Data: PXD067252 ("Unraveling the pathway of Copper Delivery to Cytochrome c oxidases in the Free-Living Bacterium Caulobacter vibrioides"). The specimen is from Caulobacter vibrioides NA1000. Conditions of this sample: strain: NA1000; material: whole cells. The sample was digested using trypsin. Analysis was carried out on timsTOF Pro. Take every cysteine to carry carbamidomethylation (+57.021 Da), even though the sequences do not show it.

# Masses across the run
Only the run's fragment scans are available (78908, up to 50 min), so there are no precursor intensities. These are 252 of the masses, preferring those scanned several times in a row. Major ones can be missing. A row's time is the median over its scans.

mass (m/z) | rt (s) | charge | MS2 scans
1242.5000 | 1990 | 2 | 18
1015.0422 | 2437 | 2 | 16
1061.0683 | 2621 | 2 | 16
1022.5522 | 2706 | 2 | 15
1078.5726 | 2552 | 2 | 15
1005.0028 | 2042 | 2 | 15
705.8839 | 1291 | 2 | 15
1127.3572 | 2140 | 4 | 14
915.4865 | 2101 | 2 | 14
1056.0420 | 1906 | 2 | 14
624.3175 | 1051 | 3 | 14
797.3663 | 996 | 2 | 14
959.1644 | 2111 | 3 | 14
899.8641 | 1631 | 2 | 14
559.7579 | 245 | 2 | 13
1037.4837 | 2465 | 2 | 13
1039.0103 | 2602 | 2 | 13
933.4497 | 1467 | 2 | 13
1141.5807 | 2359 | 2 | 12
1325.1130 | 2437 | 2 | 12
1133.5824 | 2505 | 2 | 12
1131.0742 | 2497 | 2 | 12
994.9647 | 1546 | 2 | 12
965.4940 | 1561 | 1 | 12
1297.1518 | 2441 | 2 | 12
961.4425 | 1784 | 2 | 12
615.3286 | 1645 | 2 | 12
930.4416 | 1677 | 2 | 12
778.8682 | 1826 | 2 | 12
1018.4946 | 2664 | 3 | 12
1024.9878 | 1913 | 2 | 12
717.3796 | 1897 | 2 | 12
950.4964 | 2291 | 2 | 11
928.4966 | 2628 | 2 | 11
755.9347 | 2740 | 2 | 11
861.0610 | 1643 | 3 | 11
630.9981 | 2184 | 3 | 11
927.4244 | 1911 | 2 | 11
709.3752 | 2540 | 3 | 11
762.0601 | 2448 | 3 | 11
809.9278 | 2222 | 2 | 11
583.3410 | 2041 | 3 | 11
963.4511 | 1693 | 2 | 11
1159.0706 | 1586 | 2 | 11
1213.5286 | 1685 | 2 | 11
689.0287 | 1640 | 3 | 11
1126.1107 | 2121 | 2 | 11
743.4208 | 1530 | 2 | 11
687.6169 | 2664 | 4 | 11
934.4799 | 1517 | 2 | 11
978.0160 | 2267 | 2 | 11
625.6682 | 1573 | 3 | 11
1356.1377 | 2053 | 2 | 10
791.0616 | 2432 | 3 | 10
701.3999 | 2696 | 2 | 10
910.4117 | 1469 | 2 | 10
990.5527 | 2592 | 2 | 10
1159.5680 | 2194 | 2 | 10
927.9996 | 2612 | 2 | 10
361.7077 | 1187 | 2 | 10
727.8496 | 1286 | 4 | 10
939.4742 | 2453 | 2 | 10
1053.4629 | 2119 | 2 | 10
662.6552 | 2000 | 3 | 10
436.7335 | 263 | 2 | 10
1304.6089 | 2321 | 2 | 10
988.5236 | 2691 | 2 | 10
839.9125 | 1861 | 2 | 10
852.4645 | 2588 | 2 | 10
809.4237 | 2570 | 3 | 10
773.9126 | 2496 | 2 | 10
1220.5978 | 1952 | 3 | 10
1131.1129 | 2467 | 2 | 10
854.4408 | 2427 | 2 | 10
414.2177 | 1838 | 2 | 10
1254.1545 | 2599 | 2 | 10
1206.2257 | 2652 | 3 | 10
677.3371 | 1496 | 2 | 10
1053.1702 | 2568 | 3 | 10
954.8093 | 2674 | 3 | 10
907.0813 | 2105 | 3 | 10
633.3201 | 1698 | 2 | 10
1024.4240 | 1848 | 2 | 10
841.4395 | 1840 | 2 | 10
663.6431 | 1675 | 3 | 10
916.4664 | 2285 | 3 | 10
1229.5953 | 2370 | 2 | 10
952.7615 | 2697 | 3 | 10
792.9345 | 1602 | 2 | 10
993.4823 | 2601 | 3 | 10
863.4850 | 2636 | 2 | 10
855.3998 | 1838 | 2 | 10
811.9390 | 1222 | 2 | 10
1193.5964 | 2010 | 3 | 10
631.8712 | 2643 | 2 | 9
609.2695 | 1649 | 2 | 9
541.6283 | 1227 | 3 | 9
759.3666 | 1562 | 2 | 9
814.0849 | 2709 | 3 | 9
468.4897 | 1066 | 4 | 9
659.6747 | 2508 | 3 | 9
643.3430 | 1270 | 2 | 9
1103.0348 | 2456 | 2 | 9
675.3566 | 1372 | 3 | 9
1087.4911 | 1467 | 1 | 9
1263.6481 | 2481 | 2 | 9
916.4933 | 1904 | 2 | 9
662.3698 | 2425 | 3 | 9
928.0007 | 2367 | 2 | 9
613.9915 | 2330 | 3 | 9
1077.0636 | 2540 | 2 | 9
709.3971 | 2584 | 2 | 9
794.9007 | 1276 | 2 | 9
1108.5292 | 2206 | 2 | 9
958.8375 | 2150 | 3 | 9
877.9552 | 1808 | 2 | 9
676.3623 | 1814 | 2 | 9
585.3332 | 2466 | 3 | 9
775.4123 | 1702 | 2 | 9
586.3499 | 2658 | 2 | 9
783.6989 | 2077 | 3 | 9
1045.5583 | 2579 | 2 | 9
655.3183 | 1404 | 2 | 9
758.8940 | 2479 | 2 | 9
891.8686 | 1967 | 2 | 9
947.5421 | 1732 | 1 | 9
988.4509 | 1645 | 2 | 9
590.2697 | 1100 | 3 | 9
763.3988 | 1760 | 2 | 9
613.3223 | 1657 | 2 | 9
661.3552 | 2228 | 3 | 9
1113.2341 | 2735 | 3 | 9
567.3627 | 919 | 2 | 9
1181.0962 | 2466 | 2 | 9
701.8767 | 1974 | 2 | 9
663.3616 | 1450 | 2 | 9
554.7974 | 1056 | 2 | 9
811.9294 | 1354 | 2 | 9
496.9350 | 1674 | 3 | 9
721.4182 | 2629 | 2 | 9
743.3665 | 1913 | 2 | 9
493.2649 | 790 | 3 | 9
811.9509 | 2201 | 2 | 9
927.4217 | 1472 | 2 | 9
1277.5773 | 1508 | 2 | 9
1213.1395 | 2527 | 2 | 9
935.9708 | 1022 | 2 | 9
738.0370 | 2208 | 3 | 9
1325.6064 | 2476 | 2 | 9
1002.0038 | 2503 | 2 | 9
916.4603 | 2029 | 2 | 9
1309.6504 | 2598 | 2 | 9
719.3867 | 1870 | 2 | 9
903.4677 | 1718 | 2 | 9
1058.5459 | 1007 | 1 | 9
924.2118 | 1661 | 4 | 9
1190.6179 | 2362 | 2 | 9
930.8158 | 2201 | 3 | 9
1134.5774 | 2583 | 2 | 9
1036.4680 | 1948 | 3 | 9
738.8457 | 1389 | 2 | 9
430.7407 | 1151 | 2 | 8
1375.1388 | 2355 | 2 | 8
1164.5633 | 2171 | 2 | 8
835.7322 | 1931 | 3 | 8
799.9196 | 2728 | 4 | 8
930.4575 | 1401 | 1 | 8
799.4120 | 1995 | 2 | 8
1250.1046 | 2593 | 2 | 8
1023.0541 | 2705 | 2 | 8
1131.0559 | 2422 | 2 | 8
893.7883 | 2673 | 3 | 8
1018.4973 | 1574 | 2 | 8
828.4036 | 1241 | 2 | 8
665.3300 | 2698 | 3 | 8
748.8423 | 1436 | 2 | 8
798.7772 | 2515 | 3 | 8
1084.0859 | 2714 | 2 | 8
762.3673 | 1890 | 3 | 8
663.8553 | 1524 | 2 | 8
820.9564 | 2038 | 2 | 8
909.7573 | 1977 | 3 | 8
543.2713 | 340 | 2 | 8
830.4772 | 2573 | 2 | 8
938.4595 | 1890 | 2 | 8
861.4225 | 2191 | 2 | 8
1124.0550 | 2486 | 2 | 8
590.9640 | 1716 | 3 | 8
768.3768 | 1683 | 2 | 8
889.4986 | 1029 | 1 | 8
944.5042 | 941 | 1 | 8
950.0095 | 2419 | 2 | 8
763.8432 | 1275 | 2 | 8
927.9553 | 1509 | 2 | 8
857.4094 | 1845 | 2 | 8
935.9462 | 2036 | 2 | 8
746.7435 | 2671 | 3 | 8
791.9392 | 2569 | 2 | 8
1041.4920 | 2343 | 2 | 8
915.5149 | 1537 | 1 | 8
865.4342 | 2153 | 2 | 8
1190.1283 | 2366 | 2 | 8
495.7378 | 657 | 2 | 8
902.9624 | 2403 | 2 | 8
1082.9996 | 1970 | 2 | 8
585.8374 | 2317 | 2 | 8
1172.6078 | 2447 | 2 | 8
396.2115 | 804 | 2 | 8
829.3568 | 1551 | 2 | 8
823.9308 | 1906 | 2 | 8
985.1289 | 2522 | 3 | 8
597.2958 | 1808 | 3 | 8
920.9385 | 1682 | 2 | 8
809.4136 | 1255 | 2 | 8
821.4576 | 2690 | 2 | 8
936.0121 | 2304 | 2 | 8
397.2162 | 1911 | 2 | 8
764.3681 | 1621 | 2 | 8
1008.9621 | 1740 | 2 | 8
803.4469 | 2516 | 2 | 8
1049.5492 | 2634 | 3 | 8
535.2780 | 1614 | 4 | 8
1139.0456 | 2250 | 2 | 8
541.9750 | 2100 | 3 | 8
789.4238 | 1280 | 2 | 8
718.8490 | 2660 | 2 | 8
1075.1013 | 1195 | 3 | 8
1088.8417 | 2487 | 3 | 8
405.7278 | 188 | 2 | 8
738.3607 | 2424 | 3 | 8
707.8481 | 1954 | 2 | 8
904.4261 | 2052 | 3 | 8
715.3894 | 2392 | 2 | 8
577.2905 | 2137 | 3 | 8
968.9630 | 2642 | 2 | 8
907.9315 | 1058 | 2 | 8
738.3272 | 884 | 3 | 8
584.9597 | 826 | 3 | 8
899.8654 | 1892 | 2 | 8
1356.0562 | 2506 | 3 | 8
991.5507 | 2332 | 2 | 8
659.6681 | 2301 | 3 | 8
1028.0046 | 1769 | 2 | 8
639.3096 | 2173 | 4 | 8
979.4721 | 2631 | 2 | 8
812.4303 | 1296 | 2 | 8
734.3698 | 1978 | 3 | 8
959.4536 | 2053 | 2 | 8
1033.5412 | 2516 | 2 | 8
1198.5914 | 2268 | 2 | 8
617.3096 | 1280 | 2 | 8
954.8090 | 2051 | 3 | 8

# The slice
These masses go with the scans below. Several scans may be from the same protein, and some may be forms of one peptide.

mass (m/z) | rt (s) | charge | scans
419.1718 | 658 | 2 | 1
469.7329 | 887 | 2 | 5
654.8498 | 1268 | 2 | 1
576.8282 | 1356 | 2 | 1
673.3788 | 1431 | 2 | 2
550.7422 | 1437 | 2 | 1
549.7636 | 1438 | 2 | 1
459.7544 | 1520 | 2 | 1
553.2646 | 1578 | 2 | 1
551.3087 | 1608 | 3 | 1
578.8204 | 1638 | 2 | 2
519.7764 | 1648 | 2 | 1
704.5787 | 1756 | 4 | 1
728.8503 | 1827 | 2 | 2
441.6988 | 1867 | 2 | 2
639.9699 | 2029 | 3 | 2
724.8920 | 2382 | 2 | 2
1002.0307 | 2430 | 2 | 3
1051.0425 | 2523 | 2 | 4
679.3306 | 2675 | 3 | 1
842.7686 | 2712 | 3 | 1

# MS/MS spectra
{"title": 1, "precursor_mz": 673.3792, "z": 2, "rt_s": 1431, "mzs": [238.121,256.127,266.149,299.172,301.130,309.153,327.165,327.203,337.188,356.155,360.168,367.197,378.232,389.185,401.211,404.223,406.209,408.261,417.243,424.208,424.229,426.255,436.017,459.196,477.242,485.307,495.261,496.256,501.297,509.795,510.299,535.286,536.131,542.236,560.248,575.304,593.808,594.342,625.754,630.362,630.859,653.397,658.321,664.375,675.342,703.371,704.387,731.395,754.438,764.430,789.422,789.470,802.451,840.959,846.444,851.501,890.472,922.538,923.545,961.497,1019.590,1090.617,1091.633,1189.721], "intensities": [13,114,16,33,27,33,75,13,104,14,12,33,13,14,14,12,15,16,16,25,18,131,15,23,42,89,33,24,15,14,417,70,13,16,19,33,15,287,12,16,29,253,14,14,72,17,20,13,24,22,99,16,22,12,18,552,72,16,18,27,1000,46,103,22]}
Assigned peaks:
485.31: y5
653.40: y7 +PA
327.20: y7(2+)
754.44: y8 +T
851.50: y9 +P
426.26: y9(2+)
922.54: y10 +A
1019.59: y11 +P
510.30: y11(2+)
1090.62: y12 +A
594.34: y13(2+) +P
256.13: b3 +SAP
327.17: b4 +A
495.26: b6 +PA
417.24: y9-H2O(2+)
501.30: y11-H2O(2+)
238.12: b3-H2O
309.15: b4-H2O
406.21: b5-H2O
477.24: b6-H2O
675.34: b8-H2O
299.17: a4
664.38: prec-H2O(2+)
266.15: internal-PAP
337.19: internal-APAP
367.20: internal-PAPT
535.29: internal-PAPAPT
923.55: y10+i
Peptide call: SAPAPAPTPAPVAAK
Confidence: very high, 99%

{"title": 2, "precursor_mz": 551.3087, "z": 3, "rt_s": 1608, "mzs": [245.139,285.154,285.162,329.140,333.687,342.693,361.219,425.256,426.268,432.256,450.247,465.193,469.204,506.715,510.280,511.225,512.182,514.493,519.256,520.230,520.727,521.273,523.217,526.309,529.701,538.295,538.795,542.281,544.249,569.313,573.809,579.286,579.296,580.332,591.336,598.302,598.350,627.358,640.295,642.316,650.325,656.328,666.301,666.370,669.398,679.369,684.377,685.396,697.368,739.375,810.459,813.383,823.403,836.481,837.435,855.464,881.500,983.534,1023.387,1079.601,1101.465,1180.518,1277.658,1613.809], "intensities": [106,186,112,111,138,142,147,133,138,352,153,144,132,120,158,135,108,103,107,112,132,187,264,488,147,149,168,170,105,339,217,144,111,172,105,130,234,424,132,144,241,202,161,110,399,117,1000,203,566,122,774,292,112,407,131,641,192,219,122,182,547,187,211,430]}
Assigned peaks:
425.26: y3 +LHR
526.31: y4 +T
627.36: y5 +T
684.38: y6 +G
342.69: y6(2+)
983.53: y9 +EGL
656.33: y12(2+) +EQA
598.35: b5
669.40: b6 +A
855.46: b8 +EG
666.37: y6-H2O
333.69: y6-H2O(2+)
836.48: y8-H2O
697.37: y13-NH3(2+)
837.44: b8-H2O
Peptide call: KLVEQAEGLGTTLHR
Confidence: very high, 99%
Probable second peptide in the scan: GGFNNTHGAAMAGHAIQHAVSR, 4+, precursor 551.77. Ions: y3 361.22, y4 432.26, y5 569.31, y7 810.46, y8 881.50, y12 1277.66, y16 1613.81

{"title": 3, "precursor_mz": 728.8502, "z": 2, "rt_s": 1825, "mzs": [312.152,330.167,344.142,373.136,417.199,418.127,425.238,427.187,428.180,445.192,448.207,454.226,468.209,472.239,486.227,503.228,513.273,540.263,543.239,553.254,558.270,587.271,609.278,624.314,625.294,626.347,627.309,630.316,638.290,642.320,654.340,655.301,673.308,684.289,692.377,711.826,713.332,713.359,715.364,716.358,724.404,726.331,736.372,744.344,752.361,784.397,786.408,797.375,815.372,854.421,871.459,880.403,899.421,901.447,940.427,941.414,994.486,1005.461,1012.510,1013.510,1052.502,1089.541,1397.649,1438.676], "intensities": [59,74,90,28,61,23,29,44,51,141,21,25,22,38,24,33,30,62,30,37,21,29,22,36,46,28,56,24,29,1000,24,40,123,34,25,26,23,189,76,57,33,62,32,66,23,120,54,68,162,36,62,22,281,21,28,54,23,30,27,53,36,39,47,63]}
Assigned peaks:
448.21: y4
642.32: y6 +PP
713.36: y7 +A
784.40: y8 +A
899.42: y9 +D
1012.51: y10 +L
344.14: b3 +DLD
445.19: b4 +T
558.27: b5 +L
673.31: b6 +D
744.34: b7 +A
815.37: b8 +A
624.31: y6-H2O
625.29: y6-NH3
994.49: y10-H2O
427.19: b4-H2O
540.26: b5-H2O
655.30: b6-H2O
726.33: b7-H2O
797.38: b8-H2O
417.20: a4
330.17: internal-LDT
468.21: internal-PPSDA
Peptide call: DLDTLDAAPPSDAR
Confidence: very high, 99%

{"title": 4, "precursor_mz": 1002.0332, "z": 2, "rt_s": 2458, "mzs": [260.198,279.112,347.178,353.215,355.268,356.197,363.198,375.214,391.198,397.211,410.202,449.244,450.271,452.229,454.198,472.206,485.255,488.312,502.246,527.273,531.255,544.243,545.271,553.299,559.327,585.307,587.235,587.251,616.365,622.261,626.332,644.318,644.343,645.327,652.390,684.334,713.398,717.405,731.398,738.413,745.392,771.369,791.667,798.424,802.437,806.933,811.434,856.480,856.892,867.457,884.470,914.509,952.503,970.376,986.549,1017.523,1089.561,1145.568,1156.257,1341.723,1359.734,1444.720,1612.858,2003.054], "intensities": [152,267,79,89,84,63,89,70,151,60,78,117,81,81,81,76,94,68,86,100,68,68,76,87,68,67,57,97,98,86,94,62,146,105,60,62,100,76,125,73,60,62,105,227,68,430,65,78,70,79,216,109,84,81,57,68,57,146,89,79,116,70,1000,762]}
Assigned peaks:
260.20: y2 +LK
488.31: y4 +LD
616.37: y6 +GA
731.40: y7 +N[+0.9840]
802.44: y8 +A
1017.52: y10 +SQ
1145.57: y12 +GA
1359.73: y14 +TI
1612.86: y17 +PGV
806.93: y17(2+)
391.20: b4
545.27: b6 +PG
644.34: b7 +V
745.39: b8 +T
986.55: b11 +IGA
1444.72: b16
1341.72: y14-H2O
798.42: y17-NH3(2+)
626.33: b7-H2O
2003.05: prec
Peptide call: GYGLPGVTIGASQAN[+0.9840]GALDLK
Confidence: very high, 99%

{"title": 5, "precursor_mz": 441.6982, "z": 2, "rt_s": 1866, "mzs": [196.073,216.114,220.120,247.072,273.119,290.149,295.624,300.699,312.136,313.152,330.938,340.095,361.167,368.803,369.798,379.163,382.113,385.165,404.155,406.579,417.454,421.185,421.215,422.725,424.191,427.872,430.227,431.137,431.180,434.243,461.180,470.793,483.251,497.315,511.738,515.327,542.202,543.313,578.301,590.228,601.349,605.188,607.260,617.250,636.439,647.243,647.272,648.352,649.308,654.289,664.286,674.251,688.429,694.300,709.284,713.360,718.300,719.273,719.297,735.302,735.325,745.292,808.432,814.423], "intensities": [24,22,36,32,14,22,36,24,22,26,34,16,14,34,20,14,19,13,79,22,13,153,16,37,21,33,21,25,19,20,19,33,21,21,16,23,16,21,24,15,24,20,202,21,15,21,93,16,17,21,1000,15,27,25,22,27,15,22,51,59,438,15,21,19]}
Assigned peaks:
290.15: y2 +DR
421.19: y3 +M
607.26: y4 +W
664.29: y5 +G
735.33: y6 +A
273.12: y2-NH3
404.16: y3-NH3
590.23: y4-NH3
295.62: y4-NH3(2+)
647.27: y5-NH3
718.30: y6-NH3
247.07: internal-MD
Peptide call: FAGWMDR
Confidence: very high, 99%

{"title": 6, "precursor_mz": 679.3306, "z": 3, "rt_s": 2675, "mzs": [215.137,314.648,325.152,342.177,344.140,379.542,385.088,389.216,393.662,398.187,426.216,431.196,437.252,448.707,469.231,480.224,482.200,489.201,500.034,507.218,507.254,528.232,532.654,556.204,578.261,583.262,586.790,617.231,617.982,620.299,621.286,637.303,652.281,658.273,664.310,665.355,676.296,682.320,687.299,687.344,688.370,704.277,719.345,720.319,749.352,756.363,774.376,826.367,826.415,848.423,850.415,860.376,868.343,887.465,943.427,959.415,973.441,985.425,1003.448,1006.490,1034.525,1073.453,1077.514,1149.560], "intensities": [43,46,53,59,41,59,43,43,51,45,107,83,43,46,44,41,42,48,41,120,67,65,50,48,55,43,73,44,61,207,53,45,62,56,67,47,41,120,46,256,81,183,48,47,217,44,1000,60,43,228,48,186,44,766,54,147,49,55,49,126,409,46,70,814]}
Assigned peaks:
507.22: y4
620.30: y5 +L
749.35: y6 +E
848.42: y7 +V
1006.49: y9 +SA
1077.51: y10 +A
860.38: b8
637.30: y12-NH3(2+)
398.19: b4-H2O
658.27: b6-NH3
Peptide call: GVMQCVANVASAVELEACK
Confidence: high, 90%

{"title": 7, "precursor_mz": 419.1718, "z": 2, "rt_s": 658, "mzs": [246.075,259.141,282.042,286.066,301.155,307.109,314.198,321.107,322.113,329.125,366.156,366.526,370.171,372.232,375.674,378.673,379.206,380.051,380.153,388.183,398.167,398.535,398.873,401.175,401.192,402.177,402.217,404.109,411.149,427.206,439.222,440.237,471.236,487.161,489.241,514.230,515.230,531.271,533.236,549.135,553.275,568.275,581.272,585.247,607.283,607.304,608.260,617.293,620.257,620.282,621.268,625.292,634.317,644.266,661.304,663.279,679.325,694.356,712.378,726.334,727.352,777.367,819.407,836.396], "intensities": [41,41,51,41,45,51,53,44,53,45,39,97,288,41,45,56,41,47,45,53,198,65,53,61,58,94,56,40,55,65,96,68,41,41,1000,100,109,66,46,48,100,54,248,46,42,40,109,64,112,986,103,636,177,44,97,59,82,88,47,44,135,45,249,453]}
Assigned peaks:
489.24: y5
620.28: y6 +M
401.18: y4-NH3
471.24: y5-H2O
321.11: a3
Peptide call: GCMAGGER
Confidence: high, 90%

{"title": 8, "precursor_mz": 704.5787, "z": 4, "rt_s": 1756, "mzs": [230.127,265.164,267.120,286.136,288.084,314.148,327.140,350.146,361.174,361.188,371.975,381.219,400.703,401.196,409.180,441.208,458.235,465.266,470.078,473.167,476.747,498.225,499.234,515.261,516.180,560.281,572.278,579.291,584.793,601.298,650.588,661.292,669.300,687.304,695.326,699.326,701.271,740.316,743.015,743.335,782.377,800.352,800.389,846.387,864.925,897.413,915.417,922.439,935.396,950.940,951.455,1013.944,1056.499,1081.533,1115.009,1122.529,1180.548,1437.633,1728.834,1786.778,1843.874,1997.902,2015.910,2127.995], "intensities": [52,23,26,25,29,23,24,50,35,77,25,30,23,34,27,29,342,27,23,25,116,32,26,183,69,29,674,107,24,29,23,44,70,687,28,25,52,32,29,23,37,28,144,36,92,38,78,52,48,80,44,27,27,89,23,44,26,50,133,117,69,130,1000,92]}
Assigned peaks:
361.19: y3 +GER
458.24: y4 +P
515.26: y5 +G
572.28: y6 +G
687.30: y7 +D
800.39: y8 +L
400.70: y8(2+)
915.42: y9 +D
1013.94: y19(2+)
579.29: b5
476.75: b8(2+) +PLY
1081.53: b9 +E
1728.83: b15
864.93: b15(2+)
1843.87: b16 +D
922.44: b16(2+)
950.94: b17(2+) +G
2015.91: b18 +D
1122.53: b20(2+) +LD
441.21: y4-NH3
498.23: y5-NH3
669.30: y7-H2O
782.38: y8-H2O
897.41: y9-H2O
1997.90: b18-H2O
1056.50: b19-NH3(2+)
288.08: internal-DGD
350.15: internal-PHD
560.28: internal-PHDPL
Peptide call: TKPHDPLYEPHLDGQDGDLDGGPGER
Confidence: very high, 99%

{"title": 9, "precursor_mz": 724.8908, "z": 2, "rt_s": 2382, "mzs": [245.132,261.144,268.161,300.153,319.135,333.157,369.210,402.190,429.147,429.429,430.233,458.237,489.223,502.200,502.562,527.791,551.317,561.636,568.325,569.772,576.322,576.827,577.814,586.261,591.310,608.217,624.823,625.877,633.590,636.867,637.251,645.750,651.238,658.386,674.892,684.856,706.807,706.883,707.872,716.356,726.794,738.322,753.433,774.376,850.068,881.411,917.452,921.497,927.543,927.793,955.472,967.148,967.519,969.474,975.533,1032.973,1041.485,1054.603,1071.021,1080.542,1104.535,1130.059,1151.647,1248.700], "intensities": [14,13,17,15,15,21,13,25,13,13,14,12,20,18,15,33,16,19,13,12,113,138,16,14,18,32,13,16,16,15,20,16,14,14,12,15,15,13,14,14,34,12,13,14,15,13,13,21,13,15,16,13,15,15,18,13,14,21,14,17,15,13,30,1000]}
Assigned peaks:
658.39: y6
1054.60: y10
527.79: y10(2+)
1151.65: y11 +P
576.32: y11(2+)
1248.70: y12 +P
591.31: internal-PPPAEV
576.83: y11(2+)+i
Peptide call: AEPPPAEVVAALER
Confidence: high, 90%

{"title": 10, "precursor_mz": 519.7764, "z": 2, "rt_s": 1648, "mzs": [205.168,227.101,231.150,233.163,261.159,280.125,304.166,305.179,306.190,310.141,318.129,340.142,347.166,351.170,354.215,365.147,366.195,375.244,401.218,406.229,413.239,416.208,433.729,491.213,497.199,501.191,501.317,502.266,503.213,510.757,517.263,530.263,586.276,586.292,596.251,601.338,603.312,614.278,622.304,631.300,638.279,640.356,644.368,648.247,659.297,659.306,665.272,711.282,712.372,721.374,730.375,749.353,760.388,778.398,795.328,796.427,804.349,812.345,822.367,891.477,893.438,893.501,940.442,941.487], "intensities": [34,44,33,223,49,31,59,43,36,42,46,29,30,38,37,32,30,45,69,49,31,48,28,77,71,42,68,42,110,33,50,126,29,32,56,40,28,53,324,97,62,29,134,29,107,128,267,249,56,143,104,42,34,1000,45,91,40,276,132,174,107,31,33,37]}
Assigned peaks:
305.18: y3 +SAK
406.23: y4 +T
622.30: y6 +SE
721.37: y7 +V
778.40: y8 +G
891.48: y9 +L
261.16: b2 +FL
517.26: y5-H2O
760.39: y8-H2O
233.16: a2
318.13: internal-SET
Peptide call: FLGVSETSAK
Confidence: very high, 99%

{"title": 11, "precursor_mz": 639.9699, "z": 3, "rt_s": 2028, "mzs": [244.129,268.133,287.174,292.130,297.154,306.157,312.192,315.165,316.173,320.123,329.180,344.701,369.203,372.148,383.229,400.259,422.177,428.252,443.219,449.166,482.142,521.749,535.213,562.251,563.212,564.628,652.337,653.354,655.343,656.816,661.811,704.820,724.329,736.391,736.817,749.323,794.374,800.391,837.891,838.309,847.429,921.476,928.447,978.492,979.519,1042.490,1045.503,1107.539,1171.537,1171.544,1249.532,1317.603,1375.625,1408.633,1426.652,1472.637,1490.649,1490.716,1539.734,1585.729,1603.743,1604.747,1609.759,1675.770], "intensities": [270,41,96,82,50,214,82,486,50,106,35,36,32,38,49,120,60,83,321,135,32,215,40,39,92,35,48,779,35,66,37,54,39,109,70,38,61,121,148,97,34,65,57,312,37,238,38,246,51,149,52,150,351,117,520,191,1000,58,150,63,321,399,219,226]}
Assigned peaks: -
Peptide call: unknown
Some peaks fit a peptide that may have been co-isolated: SGVAINGFEGGQM[+15.9949]PLHMR, 3+, precursor 639.64. Ions: b3 244.13, y2 306.16, b4 315.17, b5 428.25, y3 443.22, y5 653.35, y6 800.39, y7 928.45, y9 1042.49, y10 1171.54, y12 1375.63

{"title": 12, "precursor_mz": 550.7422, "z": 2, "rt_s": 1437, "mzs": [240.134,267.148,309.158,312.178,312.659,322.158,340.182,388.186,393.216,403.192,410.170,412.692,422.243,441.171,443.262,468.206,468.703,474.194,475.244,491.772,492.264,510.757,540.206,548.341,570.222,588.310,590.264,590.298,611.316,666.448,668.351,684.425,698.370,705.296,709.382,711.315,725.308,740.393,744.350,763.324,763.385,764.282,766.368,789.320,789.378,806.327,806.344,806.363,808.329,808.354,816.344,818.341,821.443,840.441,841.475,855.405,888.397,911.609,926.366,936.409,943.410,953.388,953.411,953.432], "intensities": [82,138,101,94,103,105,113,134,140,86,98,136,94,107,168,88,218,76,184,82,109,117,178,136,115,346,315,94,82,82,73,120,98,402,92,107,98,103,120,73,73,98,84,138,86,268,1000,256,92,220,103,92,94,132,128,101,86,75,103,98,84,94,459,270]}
Assigned peaks:
475.24: y3 +HYR
590.26: y4 +D
705.30: y5 +D
806.34: y6 +T
953.41: y7 +F
926.37: b7
789.32: y6-NH3
468.21: y7-H2O(2+)
468.70: y7-NH3(2+)
267.15: a2
Peptide call: FFTDDHYR
Confidence: very high, 99%

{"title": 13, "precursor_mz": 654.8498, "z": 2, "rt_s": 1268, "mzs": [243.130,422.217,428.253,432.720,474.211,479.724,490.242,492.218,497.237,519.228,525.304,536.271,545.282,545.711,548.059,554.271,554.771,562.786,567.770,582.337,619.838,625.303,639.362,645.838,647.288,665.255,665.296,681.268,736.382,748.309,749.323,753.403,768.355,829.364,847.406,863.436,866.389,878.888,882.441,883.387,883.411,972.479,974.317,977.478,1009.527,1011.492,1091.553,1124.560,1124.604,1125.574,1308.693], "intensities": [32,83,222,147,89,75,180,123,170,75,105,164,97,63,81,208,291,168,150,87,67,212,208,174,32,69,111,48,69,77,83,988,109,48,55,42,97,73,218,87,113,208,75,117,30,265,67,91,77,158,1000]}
Assigned peaks: -
Peptide call: no peptide assigned

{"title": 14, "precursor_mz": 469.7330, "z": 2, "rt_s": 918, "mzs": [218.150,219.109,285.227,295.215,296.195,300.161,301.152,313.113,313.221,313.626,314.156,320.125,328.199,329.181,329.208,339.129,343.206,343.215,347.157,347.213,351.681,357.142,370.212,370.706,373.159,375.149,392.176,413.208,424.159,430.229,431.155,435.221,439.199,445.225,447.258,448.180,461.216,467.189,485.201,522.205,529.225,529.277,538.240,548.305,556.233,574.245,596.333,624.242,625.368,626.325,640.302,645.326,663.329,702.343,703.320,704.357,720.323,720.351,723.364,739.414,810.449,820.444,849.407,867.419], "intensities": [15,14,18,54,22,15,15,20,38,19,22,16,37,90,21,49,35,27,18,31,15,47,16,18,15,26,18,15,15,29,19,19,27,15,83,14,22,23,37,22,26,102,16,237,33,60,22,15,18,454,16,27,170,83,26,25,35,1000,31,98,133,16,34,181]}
Assigned peaks:
218.15: y2 +AK
447.26: y4 +TQ
548.31: y5 +T
663.33: y6 +D
720.35: y7 +G
867.42: y8 +F
328.20: y3-H2O
329.18: y3-NH3
430.23: y4-NH3
702.34: y7-H2O
703.32: y7-NH3
849.41: y8-H2O
461.22: prec-NH3(2+)
301.15: internal-TQA
320.13: internal-FGD
375.15: internal-GDTT
Peptide call: AFGDTTQAK
Confidence: very high, 99%

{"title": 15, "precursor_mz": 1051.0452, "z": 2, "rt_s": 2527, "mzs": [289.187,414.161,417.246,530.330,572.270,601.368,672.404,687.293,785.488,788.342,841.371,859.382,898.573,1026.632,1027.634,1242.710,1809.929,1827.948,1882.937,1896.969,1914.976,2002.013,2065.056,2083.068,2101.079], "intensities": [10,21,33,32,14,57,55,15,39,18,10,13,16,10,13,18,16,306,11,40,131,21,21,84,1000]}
Assigned peaks:
289.19: y3 +AAK
417.25: y4 +Q
530.33: y5 +L
601.37: y6 +A
672.40: y7 +A
785.49: y8 +L
898.57: y9 +I
1026.63: y10 +Q
1242.71: y12 +SE
1827.95: y19
1914.98: y20 +S
2002.01: y21 +S
572.27: b7
687.29: b8 +D
788.34: b9 +T
859.38: b10 +A
1809.93: y19-H2O
1896.97: y20-H2O
841.37: b10-H2O
2101.08: prec
414.16: internal-PGGSD
1027.63: y10+i
Peptide call: VSSPGGSDTASEQILAALQAAK
Confidence: very high, 99%

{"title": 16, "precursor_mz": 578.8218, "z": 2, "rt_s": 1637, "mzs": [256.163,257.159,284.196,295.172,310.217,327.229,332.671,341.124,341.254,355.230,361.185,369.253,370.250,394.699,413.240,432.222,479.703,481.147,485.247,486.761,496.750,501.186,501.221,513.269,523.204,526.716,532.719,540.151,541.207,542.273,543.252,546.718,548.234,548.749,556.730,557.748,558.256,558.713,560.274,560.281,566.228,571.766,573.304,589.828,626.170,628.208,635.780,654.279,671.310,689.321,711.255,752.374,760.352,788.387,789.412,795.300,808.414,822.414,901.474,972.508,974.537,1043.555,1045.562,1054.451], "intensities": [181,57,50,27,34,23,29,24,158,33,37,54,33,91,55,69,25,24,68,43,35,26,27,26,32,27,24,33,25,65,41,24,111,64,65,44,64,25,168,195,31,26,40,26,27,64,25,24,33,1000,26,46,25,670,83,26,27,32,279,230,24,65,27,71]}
Assigned peaks:
361.19: y3 +GER
432.22: y4 +A
560.28: y5 +Q
689.32: y6 +E
788.39: y7 +V
394.70: y7(2+)
901.47: y8 +L
972.51: y9 +A
486.76: y9(2+)
1043.56: y10 +A
256.16: b3 +LAA
369.25: b4 +L
542.27: y5-H2O
543.25: y5-NH3
671.31: y6-H2O
513.27: y10-H2O(2+)
341.25: a4
284.20: internal-ALV
413.24: internal-ALVE
Peptide call: LAALVEQAGER
Confidence: very high, 99%

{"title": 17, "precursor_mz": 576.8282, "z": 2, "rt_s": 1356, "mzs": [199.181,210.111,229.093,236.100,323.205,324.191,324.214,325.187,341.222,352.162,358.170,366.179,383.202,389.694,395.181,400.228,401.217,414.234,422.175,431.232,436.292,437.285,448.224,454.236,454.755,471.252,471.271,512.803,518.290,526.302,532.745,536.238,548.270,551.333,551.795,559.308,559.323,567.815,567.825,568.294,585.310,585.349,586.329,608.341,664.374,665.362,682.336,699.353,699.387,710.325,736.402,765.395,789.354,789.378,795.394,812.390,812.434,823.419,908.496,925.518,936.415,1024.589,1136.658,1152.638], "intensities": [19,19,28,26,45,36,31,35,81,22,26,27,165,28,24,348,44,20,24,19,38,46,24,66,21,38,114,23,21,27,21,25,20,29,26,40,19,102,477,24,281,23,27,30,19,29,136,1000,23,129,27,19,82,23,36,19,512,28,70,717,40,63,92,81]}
Assigned peaks:
400.23: y3 +PQR
471.27: y4 +A
585.31: y5 +N
699.35: y6 +N
812.43: y7 +I
925.52: y8 +L
1024.59: y9 +V
512.80: y9(2+)
341.22: b3 +QVL
383.20: y3-NH3
454.24: y4-NH3
568.29: y5-NH3
682.34: y6-NH3
908.50: y8-NH3
454.76: y8-NH3(2+)
323.21: b3-H2O
324.19: b3-NH3
436.29: b4-H2O
664.37: b6-H2O
665.36: b6-NH3
736.40: b7-NH3
567.83: prec-H2O(2+)
229.09: internal-NN
Peptide call: QVLINNAPQR
Confidence: very high, 99%

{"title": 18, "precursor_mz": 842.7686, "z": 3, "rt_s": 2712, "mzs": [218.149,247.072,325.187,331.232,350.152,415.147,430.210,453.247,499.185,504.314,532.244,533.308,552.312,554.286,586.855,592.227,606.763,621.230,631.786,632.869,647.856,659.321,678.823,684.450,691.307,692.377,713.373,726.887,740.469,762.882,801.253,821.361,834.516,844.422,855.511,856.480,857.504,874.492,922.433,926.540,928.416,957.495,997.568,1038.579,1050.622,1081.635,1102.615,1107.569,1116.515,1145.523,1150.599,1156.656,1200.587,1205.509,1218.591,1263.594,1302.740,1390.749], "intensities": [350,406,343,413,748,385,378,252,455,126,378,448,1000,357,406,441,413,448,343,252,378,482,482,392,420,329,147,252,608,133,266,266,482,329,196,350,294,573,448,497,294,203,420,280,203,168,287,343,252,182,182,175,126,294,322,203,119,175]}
Assigned peaks:
218.15: y2 +AK
331.23: y3 +L
740.47: y8
926.54: y10 +AD
997.57: y11 +A
632.87: y14(2+) +PVA
453.25: b5
552.31: b6 +V
Peptide call: VQGPAVTDFMDTPVAAADGAPLALAK
Confidence: high, 90%

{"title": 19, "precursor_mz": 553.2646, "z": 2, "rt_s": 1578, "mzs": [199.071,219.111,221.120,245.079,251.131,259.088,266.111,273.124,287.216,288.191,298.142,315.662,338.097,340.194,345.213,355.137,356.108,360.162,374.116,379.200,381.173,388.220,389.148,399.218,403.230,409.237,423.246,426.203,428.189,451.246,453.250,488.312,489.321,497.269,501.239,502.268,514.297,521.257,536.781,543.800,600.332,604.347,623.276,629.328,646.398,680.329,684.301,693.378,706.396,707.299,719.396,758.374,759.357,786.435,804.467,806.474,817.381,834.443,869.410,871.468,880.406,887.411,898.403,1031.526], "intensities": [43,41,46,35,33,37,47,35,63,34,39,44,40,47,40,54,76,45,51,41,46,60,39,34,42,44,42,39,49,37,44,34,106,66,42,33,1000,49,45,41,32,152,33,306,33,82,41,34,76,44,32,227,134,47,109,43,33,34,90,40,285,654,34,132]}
Assigned peaks:
514.30: y4
629.33: y5 +D
758.37: y6 +E
887.41: y7 +E
219.11: b2 +AF
497.27: y4-NH3
869.41: y7-H2O
245.08: internal-ED
Peptide call: AFEEDPELR
Confidence: very high, 99%

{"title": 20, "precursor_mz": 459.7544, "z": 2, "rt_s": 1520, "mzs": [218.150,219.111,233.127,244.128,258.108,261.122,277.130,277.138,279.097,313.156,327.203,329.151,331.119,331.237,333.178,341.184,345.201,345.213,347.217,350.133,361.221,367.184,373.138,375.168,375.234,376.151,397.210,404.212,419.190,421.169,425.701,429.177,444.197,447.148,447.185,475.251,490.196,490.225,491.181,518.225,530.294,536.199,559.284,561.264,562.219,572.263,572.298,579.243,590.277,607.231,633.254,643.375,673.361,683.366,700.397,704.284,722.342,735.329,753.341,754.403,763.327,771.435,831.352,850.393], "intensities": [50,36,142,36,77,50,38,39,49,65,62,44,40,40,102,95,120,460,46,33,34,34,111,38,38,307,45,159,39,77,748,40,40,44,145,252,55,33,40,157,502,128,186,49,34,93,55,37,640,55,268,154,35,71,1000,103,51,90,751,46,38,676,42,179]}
Assigned peaks:
345.21: y3 +PTK
530.29: y5 +AN
643.38: y6 +I
700.40: y7 +G
771.44: y8 +A
219.11: b2 +FA
327.20: y3-H2O
683.37: y7-NH3
754.40: y8-NH3
Peptide call: FAGIANPTK
Confidence: very high, 99%

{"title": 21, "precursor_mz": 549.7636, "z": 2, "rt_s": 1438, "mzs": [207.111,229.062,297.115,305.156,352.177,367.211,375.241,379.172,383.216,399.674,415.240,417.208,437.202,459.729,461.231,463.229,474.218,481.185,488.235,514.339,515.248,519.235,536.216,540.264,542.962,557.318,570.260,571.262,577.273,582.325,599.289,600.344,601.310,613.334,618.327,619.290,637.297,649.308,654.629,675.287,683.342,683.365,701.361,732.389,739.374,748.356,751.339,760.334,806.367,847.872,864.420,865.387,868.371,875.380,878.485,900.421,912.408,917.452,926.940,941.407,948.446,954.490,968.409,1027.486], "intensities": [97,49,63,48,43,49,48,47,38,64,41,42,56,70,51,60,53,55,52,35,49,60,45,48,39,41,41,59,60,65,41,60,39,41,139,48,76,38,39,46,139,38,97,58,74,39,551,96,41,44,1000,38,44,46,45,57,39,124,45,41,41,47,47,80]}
Assigned peaks:
481.19: y4
637.30: y5 +R
751.34: y6 +N
864.42: y7 +L
1027.49: y8 +Y
618.33: b5
917.45: b8 +PSD
619.29: y5-H2O
601.31: b5-NH3
900.42: b8-NH3
207.11: a2
Peptide call: AYLNRPSDY
Confidence: very high, 99%

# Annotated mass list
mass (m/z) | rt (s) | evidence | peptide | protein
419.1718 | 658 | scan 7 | GCMAGGER | Rrf2 family protein (A0A0H3C7T4)
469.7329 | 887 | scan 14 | AFGDTTQAK | Pseudouridine synthase (A0A0H3C6A3)
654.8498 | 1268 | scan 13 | no label | -
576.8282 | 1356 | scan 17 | QVLINNAPQR | Peptidoglycan binding domain/FecR protein (A0A0H3CEX3)
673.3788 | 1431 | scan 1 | SAPAPAPTPAPVAAK | Uncharacterized protein (A0A0H3C7N4)
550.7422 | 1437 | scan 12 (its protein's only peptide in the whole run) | FFTDDHYR | MmcQ/YjbR family DNA-binding protein (A0A0H3CBJ8) (rests on one peptide)
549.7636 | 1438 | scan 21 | AYLNRPSDY | Peptidoglycan binding domain/FecR protein (A0A0H3CEX3)
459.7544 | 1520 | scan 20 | FAGIANPTK | Pseudouridine synthase (A0A0H3C6A3)
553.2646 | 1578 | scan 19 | AFEEDPELR | DUF2939 domain-containing protein (A0A0H3C8W7)
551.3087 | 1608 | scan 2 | KLVEQAEGLGTTLHR | cutC
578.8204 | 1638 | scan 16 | LAALVEQAGER | cutC
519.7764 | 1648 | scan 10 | FLGVSETSAK | sppA
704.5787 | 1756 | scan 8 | TKPHDPLYEPHLDGQDGDLDGGPGER | Pseudouridine synthase (A0A0H3C6A3)
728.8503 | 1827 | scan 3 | DLDTLDAAPPSDAR | Peptidoglycan binding domain/FecR protein (A0A0H3CEX3)
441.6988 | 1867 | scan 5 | FAGWMDR | sppA
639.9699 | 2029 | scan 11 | no label | -
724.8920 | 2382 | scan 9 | AEPPPAEVVAALER | rsmA
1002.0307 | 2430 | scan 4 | GYGLPGVTIGASQAN[+0.9840]GALDLK | cutC
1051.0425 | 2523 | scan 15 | VSSPGGSDTASEQILAALQAAK | sppA
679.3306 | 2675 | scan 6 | GVMQCVANVASAVELEACK | Uncharacterized protein (A0A0H3C7N4)
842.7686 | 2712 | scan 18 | VQGPAVTDFMDTPVAAADGAPLALAK | Uncharacterized protein (A0A0H3C7N4)

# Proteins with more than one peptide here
- Scans 1, 6 and 18: 3 peptides of Uncharacterized protein (CCNA_00729, A0A0H3C7N4). These scans cover residues 184-198, 381-399 and 406-431 of its 434 residues.
- Scans 2, 4 and 16: 3 peptides of PF03932 family protein CutC (cutC, B8GZC1). These scans cover residues 87-107, 111-125 and 164-174 of its 245 residues.
- Scans 3, 17 and 21: 3 peptides of Peptidoglycan binding domain/FecR protein (CCNA_03435, A0A0H3CEX3). These scans cover residues 59-67, 167-176 and 360-373 of its 457 residues.
- Scans 5, 10 and 15: 3 peptides of Signal peptide peptidase A (sppA, A0A0H3C8B4). These scans cover residues 349-370, 456-462 and 543-552 of its 594 residues.
- Scans 8, 14 and 20: 3 peptides of Pseudouridine synthase (CCNA_00230, A0A0H3C6A3). These scans cover residues 2-27, 161-169 and 279-287 of its 412 residues.